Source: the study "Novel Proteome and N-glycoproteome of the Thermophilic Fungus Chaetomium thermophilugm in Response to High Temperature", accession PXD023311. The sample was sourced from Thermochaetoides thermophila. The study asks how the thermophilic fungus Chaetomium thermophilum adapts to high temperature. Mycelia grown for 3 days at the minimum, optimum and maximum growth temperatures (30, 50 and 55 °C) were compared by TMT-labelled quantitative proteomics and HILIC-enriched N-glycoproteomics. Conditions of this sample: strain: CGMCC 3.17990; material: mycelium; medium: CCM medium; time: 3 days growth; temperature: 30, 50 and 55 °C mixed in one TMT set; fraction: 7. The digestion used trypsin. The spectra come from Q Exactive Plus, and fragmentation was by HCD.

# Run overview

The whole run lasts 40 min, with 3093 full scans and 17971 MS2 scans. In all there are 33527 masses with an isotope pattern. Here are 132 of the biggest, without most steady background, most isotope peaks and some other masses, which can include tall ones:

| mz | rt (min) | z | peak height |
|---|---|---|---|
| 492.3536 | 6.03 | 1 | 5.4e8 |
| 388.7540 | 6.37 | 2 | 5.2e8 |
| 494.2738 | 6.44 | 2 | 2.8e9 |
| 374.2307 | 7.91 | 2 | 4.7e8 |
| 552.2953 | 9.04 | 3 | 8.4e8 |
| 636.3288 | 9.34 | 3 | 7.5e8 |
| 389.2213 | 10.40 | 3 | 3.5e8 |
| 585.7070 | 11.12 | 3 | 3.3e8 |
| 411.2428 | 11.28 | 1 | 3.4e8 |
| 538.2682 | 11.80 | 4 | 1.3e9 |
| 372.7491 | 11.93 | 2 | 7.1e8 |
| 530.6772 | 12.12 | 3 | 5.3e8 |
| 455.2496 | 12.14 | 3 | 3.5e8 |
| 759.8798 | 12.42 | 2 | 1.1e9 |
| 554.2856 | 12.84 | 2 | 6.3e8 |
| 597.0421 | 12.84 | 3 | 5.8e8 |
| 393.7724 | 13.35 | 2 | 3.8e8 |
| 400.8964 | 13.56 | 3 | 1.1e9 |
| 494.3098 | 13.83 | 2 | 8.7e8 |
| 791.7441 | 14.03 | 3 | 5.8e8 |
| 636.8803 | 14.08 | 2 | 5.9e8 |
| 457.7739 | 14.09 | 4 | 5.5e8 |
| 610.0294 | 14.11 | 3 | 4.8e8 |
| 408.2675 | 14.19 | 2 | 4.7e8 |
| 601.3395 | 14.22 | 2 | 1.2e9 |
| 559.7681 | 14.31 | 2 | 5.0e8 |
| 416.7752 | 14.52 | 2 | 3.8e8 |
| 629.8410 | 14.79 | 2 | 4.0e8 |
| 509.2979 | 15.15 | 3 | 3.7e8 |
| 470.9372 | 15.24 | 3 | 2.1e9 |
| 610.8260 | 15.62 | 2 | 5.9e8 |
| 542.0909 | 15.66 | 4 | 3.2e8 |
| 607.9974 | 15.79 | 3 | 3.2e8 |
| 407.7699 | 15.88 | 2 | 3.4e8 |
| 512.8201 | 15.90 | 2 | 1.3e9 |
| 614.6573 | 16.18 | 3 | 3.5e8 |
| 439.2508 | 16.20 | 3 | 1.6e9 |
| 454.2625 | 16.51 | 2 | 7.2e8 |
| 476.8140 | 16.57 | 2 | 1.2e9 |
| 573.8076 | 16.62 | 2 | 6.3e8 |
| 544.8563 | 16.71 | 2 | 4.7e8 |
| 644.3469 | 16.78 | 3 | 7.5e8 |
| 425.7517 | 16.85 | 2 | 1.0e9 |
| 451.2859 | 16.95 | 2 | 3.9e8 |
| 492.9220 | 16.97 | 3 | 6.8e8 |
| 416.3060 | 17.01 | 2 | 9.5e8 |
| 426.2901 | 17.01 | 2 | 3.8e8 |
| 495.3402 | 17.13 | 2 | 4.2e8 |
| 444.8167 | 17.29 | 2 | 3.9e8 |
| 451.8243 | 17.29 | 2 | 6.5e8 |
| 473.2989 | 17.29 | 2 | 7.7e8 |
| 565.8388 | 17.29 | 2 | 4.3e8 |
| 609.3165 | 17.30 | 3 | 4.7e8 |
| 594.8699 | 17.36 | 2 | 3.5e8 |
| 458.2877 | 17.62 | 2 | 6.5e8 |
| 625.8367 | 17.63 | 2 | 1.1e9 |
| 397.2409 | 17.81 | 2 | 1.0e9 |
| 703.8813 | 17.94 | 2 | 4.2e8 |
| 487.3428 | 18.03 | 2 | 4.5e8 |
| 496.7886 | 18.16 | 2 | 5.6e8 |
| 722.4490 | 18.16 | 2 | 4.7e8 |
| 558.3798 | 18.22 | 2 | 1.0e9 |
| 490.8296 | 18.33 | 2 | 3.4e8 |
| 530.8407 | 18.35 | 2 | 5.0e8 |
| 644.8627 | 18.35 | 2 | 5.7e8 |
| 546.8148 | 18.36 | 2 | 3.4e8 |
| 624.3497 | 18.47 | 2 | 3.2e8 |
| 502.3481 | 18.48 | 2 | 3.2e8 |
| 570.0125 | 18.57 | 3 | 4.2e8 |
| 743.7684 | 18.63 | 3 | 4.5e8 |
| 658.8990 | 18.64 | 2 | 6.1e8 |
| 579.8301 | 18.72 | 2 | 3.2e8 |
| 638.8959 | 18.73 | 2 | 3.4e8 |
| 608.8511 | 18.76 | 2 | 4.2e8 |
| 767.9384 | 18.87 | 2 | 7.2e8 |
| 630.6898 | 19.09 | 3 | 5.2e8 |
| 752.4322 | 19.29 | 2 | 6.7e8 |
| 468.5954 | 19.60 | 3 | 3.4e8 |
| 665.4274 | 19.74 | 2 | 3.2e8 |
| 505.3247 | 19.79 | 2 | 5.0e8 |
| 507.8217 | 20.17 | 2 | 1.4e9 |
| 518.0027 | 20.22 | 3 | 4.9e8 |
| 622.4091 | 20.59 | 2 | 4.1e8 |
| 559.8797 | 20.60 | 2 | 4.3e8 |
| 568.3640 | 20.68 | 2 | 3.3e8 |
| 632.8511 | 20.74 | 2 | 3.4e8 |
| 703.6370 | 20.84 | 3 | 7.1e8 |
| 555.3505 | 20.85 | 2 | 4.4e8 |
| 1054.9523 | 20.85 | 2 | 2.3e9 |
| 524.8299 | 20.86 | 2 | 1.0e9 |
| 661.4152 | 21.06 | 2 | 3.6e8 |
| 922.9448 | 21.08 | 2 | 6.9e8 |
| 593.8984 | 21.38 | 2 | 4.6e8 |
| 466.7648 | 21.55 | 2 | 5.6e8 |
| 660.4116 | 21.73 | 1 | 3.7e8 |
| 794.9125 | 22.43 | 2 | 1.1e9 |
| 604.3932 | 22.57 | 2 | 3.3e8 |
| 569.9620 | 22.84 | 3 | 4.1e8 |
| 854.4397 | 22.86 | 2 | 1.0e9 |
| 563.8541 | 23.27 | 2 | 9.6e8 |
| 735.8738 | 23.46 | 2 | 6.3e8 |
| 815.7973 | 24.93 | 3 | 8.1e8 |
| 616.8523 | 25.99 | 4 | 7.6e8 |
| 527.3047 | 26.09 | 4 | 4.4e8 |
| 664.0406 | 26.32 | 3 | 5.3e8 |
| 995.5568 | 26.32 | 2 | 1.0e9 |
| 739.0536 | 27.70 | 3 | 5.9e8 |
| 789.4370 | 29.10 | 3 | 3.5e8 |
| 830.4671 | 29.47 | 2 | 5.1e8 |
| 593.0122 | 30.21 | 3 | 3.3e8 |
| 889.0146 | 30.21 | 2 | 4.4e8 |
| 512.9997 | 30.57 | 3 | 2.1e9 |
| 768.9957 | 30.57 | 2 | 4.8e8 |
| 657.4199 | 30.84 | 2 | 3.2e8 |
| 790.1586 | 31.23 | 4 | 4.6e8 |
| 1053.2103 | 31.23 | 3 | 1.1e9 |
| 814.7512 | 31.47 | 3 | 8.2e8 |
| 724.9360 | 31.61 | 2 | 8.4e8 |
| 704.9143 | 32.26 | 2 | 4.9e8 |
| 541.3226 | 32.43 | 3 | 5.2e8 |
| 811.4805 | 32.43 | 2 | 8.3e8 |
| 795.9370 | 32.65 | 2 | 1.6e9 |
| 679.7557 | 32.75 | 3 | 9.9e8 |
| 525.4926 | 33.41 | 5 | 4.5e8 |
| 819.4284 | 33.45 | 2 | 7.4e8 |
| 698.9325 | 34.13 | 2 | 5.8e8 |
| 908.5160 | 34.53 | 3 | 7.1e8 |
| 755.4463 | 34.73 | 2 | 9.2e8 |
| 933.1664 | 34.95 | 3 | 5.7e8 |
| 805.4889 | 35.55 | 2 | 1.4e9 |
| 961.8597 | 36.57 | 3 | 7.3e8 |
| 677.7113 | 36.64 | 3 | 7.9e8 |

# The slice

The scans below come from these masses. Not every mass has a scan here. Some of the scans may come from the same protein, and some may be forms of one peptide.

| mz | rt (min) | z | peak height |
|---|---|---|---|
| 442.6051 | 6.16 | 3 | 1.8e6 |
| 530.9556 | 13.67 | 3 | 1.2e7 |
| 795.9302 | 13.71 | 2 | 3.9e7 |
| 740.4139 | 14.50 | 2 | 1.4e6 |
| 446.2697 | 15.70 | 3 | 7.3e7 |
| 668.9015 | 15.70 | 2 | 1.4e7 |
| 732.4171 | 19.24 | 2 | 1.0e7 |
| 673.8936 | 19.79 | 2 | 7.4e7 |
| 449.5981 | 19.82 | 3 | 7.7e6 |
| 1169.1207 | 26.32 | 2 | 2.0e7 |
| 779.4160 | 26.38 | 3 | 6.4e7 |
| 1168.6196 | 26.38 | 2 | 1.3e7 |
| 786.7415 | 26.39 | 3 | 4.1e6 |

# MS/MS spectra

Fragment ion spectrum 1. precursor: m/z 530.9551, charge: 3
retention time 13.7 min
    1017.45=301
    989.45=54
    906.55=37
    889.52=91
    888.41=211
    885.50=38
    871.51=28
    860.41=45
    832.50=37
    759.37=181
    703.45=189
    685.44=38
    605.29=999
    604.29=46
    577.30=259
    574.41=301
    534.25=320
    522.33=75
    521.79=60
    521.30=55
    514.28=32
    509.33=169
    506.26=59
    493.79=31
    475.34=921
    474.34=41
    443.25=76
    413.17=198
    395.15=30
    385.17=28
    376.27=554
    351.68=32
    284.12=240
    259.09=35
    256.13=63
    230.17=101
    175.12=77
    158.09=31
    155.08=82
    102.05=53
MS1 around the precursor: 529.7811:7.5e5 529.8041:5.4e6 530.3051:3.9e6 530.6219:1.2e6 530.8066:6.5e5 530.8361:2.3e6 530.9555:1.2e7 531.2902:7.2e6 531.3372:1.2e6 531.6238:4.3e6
Candidate sequences:
  [TMT6plex]-SGC[Carbamidomethyl]APGEEVVK[TMT6plex] (very high, 99%)
Protein: Pyridoxal phosphate homeostasis protein (CTHT_0007390, G0RYP2, Chaetomium thermophilum)
Peak identities: immonium E at 102.05; int(PG) at 155.08; tag ion at 230.17; int(EE) at 259.09; int(PGE) at 284.12; y1 at 376.27; int(PGEE) at 413.17; y2 at 475.34; y7²⁺ at 493.79; a3 at 506.26; b3 at 534.25; y3 at 574.41; a4 at 577.30; b4 at 605.29; y4-H2O at 685.44; y4 at 703.45; b6 at 759.37; y5 at 832.50; a7 at 860.41; y6-H2O at 871.51; b7 at 888.41; y6 at 889.52; a8 at 989.45; b8 at 1017.45

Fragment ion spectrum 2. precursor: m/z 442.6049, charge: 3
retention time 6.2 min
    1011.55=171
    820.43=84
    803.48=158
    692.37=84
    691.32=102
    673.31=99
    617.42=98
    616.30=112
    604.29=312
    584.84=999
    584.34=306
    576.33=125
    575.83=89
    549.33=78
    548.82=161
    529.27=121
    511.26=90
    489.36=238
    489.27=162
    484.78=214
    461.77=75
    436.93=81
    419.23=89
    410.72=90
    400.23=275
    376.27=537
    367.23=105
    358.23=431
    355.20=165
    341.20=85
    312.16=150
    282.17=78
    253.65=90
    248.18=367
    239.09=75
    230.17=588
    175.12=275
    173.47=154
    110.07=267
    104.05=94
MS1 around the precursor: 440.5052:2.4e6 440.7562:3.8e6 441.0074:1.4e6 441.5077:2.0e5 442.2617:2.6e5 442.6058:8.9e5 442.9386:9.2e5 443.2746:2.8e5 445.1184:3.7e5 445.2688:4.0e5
Candidate sequences:
  [TMT6plex]-HRGEQIK[TMT6plex] (very high, 99%)
Protein: Pyridoxal phosphate homeostasis protein (CTHT_0007390, G0RYP2, Chaetomium thermophilum)
Peak identities: immonium H at 110.07; tag ion at 230.17; b2-NH3²⁺ at 253.65; b3-NH3²⁺ at 282.17; b4²⁺ at 355.20; b1 at 367.23; y1 at 376.27; b5-NH3²⁺ at 410.72; b5²⁺ at 419.23; p-NH3³⁺ at 436.93; y2 at 489.36; y3 at 617.42; y5 at 803.48; b5-NH3 at 820.43

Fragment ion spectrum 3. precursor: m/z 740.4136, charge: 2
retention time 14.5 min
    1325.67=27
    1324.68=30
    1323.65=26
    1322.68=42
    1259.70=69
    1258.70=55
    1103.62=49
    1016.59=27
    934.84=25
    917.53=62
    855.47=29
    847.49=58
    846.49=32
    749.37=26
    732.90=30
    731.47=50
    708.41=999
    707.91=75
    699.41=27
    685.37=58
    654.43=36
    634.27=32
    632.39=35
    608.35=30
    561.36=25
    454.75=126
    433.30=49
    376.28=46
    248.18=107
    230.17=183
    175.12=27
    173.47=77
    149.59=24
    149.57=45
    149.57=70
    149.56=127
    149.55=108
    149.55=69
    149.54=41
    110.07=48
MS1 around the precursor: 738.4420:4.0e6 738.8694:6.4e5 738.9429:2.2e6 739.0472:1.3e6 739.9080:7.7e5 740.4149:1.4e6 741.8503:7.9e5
Candidate sequences:
  [TMT6plex]-M[Oxidation]SVADVAQGK[TMT6plex] (high, 90%)
Protein: Uncharacterized protein (CTHT_0060540, G0SF23, Chaetomium thermophilum)
Peak identities: tag ion at 230.17; y1 at 376.28; y2 at 433.30; y3 at 561.36; y4 at 632.39; b5-CH4SO at 685.37; p-CH4SO²⁺ at 708.41; y5 at 731.47; b5 at 749.37; y6 at 846.49; b7-CH4SO at 855.47; y7 at 917.53; y8 at 1016.59; y9 at 1103.62

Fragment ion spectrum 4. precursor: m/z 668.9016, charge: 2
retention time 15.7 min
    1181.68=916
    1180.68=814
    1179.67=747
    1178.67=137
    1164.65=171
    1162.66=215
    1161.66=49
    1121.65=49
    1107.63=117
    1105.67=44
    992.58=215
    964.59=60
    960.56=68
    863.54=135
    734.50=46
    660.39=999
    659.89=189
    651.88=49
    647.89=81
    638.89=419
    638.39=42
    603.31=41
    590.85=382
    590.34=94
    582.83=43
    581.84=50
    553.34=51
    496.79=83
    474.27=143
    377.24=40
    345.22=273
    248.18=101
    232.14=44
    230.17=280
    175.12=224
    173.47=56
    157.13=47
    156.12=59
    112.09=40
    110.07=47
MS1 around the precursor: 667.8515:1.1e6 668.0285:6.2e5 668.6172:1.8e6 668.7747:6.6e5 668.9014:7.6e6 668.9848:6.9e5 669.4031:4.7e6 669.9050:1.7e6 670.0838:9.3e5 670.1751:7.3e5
Candidate sequences:
  [TMT6plex]-FK[TMT6plex]EELGR (very high, 99%)
Protein: Uncharacterized protein (CTHT_0060540, G0SF23, Chaetomium thermophilum)
Peak identities: immonium R-NH3 at 112.09; y1 at 175.12; tag ion at 230.17; y2 at 232.14; y3 at 345.22; b1 at 377.24; y4 at 474.27; b4²⁺ at 496.79; b5²⁺ at 553.34; y5 at 603.31; p-H2O²⁺ at 659.89; p-NH3²⁺ at 660.39; b2 at 734.50; b3 at 863.54; y6 at 960.56; a4 at 964.59; b4 at 992.58; b5 at 1105.67

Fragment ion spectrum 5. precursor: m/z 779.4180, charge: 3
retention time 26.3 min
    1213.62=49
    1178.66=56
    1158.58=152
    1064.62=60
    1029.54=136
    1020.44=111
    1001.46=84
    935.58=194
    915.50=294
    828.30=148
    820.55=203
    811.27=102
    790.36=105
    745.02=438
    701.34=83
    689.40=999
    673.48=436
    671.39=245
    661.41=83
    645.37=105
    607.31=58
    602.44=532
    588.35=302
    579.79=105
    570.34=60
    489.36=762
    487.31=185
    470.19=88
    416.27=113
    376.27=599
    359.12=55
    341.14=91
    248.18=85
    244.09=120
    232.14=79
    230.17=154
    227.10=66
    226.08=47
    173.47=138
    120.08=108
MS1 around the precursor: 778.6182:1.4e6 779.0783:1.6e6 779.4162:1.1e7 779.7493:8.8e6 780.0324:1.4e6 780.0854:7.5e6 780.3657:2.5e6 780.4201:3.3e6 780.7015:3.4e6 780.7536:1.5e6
Candidate sequences:
  [TMT6plex]-SVATTPENENEDFALLK[TMT6plex] (very high, 99%)
Protein: Pyridoxal phosphate homeostasis protein (CTHT_0007390, G0RYP2, Chaetomium thermophilum)
Peak identities: immonium F at 120.08; int(EN-H2O) at 226.08; int(PE) at 227.10; tag ion at 230.17; int(EN) at 244.09; int(PEN) at 341.14; int(NED) at 359.12; y1 at 376.27; b2 at 416.27; int(PENE) at 470.19; b3 at 487.31; y2 at 489.36; b4-H2O at 570.34; b4 at 588.35; y3 at 602.44; a5 at 661.41; b5-H2O at 671.39; y4 at 673.48; b5 at 689.40; y5 at 820.55; b7 at 915.50; y6 at 935.58; b8 at 1029.54; y7 at 1064.62; b9 at 1158.58; y8 at 1178.66

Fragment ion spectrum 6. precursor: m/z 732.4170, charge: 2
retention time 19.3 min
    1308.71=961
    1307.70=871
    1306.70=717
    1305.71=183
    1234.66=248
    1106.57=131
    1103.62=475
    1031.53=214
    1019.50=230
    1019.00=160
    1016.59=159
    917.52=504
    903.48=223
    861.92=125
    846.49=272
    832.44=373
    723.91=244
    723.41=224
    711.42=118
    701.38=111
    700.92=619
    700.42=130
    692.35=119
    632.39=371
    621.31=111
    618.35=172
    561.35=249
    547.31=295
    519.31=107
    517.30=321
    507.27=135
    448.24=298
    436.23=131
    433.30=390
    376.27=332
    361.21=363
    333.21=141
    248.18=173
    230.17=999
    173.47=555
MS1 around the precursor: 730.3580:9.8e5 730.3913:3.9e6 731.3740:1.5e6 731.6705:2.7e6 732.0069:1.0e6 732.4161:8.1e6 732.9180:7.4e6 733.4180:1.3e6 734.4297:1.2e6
Relative to scan 3, this peptide measures about 15.99 Da lighter. The peaks in common include scan 3's y1, y2, y3, y4, y6, y7, y8 and y9.
Candidate sequences:
  [TMT6plex]-MSVADVAQGK[TMT6plex] (very high, 99%)
Protein: Uncharacterized protein (CTHT_0060540, G0SF23, Chaetomium thermophilum)
Peak identities: tag ion at 230.17; a1 at 333.21; b1 at 361.21; y1 at 376.27; y2 at 433.30; b2 at 448.24; a3 at 519.31; b3 at 547.31; y3 at 561.35; b4 at 618.35; y4 at 632.39; p-H2O²⁺ at 723.41; p-NH3²⁺ at 723.91; b6 at 832.44; y6 at 846.49; b7 at 903.48; y7 at 917.52; y8 at 1016.59; b8 at 1031.53; y9 at 1103.62

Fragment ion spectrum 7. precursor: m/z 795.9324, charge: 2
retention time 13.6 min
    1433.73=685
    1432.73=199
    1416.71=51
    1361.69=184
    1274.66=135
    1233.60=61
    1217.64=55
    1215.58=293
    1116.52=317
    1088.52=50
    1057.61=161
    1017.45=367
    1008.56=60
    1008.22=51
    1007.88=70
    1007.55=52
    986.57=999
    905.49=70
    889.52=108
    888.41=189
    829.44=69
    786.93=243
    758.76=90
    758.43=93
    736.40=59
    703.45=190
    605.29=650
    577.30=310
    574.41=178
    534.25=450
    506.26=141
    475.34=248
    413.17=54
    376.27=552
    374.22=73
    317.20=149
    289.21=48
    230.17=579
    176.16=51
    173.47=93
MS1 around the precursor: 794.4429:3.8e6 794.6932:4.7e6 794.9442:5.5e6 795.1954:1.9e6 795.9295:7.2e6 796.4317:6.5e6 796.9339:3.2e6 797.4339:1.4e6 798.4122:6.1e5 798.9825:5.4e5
Same neutral mass as scan 1, at another charge and at about the same time. Recurring here: that scan's b4, b7, b8, y1, y2, y3, y4 and y6.
Candidate sequences:
  [TMT6plex]-SGC[Carbamidomethyl]APGEEVVK[TMT6plex] (very high, 99%)
Protein: Pyridoxal phosphate homeostasis protein (CTHT_0007390, G0RYP2, Chaetomium thermophilum)
Peak identities: tag ion at 230.17; a1 at 289.21; b1 at 317.20; b2 at 374.22; y1 at 376.27; int(PGEE) at 413.17; y2 at 475.34; a3 at 506.26; b3 at 534.25; y3 at 574.41; a4 at 577.30; b4 at 605.29; y4 at 703.45; p-H2O²⁺ at 786.93; b7 at 888.41; y6 at 889.52; y7 at 986.57; b8 at 1017.45; y8 at 1057.61; a9 at 1088.52; b9 at 1116.52; b10 at 1215.58; y9 at 1217.64; y10 at 1274.66

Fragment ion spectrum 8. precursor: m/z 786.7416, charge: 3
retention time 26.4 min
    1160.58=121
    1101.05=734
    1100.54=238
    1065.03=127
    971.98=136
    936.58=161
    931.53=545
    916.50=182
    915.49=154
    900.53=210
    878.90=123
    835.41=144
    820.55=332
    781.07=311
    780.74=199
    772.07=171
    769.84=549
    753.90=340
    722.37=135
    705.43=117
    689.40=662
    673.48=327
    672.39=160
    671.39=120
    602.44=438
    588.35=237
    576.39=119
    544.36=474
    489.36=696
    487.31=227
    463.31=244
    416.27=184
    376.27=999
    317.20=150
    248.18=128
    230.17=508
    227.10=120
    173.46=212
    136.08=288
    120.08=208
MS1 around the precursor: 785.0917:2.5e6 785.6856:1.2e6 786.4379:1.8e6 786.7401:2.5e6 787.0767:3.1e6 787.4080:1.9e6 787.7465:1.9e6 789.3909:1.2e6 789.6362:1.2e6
Against scan 5, the neutral mass is about 21.97 Da heavier. Recurring here: that scan's b4, b5, b7, y1, y2, y3, y4 and y5.
Candidate sequences:
  [TMT6plex]-SVATTPENENEDFALLK[TMT6plex] and a sodium ion in place of a proton (+21.982 Da), position not fixed by the fragments (high, 90%)
Protein: Pyridoxal phosphate homeostasis protein (CTHT_0007390, G0RYP2, Chaetomium thermophilum)
Peak identities: immonium F at 120.08; int(PE) at 227.10; tag ion at 230.17; b1 at 317.20; y1 at 376.27; b2 at 416.27; b3 at 487.31; y2 at 489.36; b4 at 588.35; y3 at 602.44; b5-H2O at 671.39; y4 at 673.48; b5 at 689.40; y10²⁺ at 722.37; p-H2O³⁺ at 780.74; p-NH3³⁺ at 781.07; y5 at 820.55; y12²⁺ at 835.41; b7 at 915.49; y15²⁺ at 971.98

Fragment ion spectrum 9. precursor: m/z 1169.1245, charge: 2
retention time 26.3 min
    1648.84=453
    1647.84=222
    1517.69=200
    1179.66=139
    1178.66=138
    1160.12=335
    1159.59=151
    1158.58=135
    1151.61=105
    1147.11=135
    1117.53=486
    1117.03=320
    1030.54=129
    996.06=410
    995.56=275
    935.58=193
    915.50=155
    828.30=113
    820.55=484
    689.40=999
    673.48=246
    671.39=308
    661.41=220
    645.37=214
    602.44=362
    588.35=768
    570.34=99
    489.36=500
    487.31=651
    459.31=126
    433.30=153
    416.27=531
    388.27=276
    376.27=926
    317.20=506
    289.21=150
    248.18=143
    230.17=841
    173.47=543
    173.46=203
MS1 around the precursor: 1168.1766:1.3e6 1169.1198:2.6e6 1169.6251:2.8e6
Candidate sequences:
  [TMT6plex]-SVATTPENENEDFALLK[TMT6plex] at M+1 (very high, 98%)
Protein: Pyridoxal phosphate homeostasis protein (CTHT_0007390, G0RYP2, Chaetomium thermophilum)
Peak identities: tag ion at 230.17; a1 at 289.21; b1 at 317.20; y1 at 376.27; a2 at 388.27; b2 at 416.27; a3 at 459.31; b3 at 487.31; y2 at 489.36; b4-H2O at 570.34; b4 at 588.35; y3 at 602.44; a5 at 661.41; b5-H2O at 671.39; y4 at 673.48; b5 at 689.40; y5 at 820.55; b7 at 915.50; y6 at 935.58; b9 at 1158.58; b9 iso1 at 1159.59; p-NH3²⁺ at 1160.12; y8 at 1178.66; y8 iso1 at 1179.66; y12 at 1647.84; y12 iso1 at 1648.84

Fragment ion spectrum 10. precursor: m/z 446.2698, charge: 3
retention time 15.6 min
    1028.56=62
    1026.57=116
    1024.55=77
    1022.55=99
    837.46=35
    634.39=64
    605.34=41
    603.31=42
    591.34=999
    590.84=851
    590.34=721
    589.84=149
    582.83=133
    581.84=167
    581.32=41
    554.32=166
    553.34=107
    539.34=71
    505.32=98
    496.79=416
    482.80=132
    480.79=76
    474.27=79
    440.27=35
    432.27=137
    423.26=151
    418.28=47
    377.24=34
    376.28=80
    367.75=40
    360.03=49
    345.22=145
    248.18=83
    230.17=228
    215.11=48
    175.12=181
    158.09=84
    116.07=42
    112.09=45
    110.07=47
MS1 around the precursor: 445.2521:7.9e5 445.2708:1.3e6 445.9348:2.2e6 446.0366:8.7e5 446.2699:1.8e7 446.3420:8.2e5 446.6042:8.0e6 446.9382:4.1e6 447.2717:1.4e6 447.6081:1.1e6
Same neutral mass as scan 4, in a different charge state and at about the same time. Recurring here: that scan's b1, b4²⁺, b5²⁺, y1, y3, y4 and y5.
Candidate sequences:
  [TMT6plex]-FK[TMT6plex]EELGR (very high, 99%)
Protein: Uncharacterized protein (CTHT_0060540, G0SF23, Chaetomium thermophilum)
Peak identities: immonium R-NH3 at 112.09; y1-NH3 at 158.09; y1 at 175.12; y2-NH3 at 215.11; tag ion at 230.17; y3 at 345.22; b2²⁺ at 367.75; b1 at 377.24; b3²⁺ at 432.27; p-H2O³⁺ at 440.27; y4 at 474.27; y6²⁺ at 480.79; b4²⁺ at 496.79; b5²⁺ at 553.34; b6²⁺ at 581.84; y5 at 603.31

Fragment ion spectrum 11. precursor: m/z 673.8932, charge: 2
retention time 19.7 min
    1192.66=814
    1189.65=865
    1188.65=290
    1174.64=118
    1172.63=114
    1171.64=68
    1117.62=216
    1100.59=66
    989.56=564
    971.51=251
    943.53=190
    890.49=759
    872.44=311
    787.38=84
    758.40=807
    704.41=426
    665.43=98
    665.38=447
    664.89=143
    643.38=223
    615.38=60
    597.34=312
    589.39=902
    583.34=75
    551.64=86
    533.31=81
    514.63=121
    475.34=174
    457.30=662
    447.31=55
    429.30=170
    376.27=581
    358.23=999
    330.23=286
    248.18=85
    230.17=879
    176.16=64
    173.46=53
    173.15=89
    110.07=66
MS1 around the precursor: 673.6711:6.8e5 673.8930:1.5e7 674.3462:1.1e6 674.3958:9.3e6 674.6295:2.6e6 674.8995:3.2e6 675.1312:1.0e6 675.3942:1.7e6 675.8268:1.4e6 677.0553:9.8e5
Candidate sequences:
  [TMT6plex]-QVWDNVK[TMT6plex] (very high, 99%)
Protein: Nucleoporin POM33 (POM33, G0S6T0, Chaetomium thermophilum)
Peak identities: tag ion at 230.17; a1 at 330.23; b1 at 358.23; y1 at 376.27; a2 at 429.30; b2 at 457.30; y2 at 475.34; y3 at 589.39; a3 at 615.38; b3 at 643.38; p-H2O²⁺ at 664.89; p-NH3²⁺ at 665.38; y4 at 704.41; b4 at 758.40; b5 at 872.44; y5 at 890.49; b6 at 971.51; y6 at 989.56

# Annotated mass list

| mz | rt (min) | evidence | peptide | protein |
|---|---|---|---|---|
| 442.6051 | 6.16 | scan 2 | [TMT6plex]-HRGEQIK[TMT6plex] | Pyridoxal phosphate homeostasis protein (G0RYP2) |
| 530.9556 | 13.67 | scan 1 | [TMT6plex]-SGC[Carbamidomethyl]APGEEVVK[TMT6plex] | Pyridoxal phosphate homeostasis protein (G0RYP2) |
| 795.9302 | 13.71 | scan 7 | [TMT6plex]-SGC[Carbamidomethyl]APGEEVVK[TMT6plex] | Pyridoxal phosphate homeostasis protein (G0RYP2) |
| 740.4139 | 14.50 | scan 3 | [TMT6plex]-M[Oxidation]SVADVAQGK[TMT6plex] | Uncharacterized protein (G0SF23) |
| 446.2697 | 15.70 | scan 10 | [TMT6plex]-FK[TMT6plex]EELGR | Uncharacterized protein (G0SF23) |
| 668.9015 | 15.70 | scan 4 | [TMT6plex]-FK[TMT6plex]EELGR | Uncharacterized protein (G0SF23) |
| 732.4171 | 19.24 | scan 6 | [TMT6plex]-MSVADVAQGK[TMT6plex] | Uncharacterized protein (G0SF23) |
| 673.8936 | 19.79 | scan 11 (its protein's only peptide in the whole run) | [TMT6plex]-QVWDNVK[TMT6plex] | POM33 (rests on one peptide) |
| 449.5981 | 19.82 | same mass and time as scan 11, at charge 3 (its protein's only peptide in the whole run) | [TMT6plex]-QVWDNVK[TMT6plex] | POM33 (rests on one peptide) |
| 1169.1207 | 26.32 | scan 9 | [TMT6plex]-SVATTPENENEDFALLK[TMT6plex] at M+1 | Pyridoxal phosphate homeostasis protein (G0RYP2) |
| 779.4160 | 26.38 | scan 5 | [TMT6plex]-SVATTPENENEDFALLK[TMT6plex] | Pyridoxal phosphate homeostasis protein (G0RYP2) |
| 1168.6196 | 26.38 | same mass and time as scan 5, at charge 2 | [TMT6plex]-SVATTPENENEDFALLK[TMT6plex] | Pyridoxal phosphate homeostasis protein (G0RYP2) |
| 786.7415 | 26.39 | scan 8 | [TMT6plex]-SVATTPENENEDFALLK[TMT6plex] with a sodium ion in place of a proton (+21.982 Da) (unlocalised) | Pyridoxal phosphate homeostasis protein (G0RYP2) |

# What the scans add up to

- Scans 1, 2, 5, 7, 8 and 9: 3 peptides of Pyridoxal phosphate homeostasis protein (CTHT_0007390, G0RYP2, Chaetomium thermophilum). These scans cover residues 124-130, 153-163 and 189-205 of its 263 residues.
- Scans 3, 4, 6 and 10: 2 peptides of Uncharacterized protein (CTHT_0060540, G0SF23, Chaetomium thermophilum). These scans cover residues 615-624 and 653-659 of its 799 residues.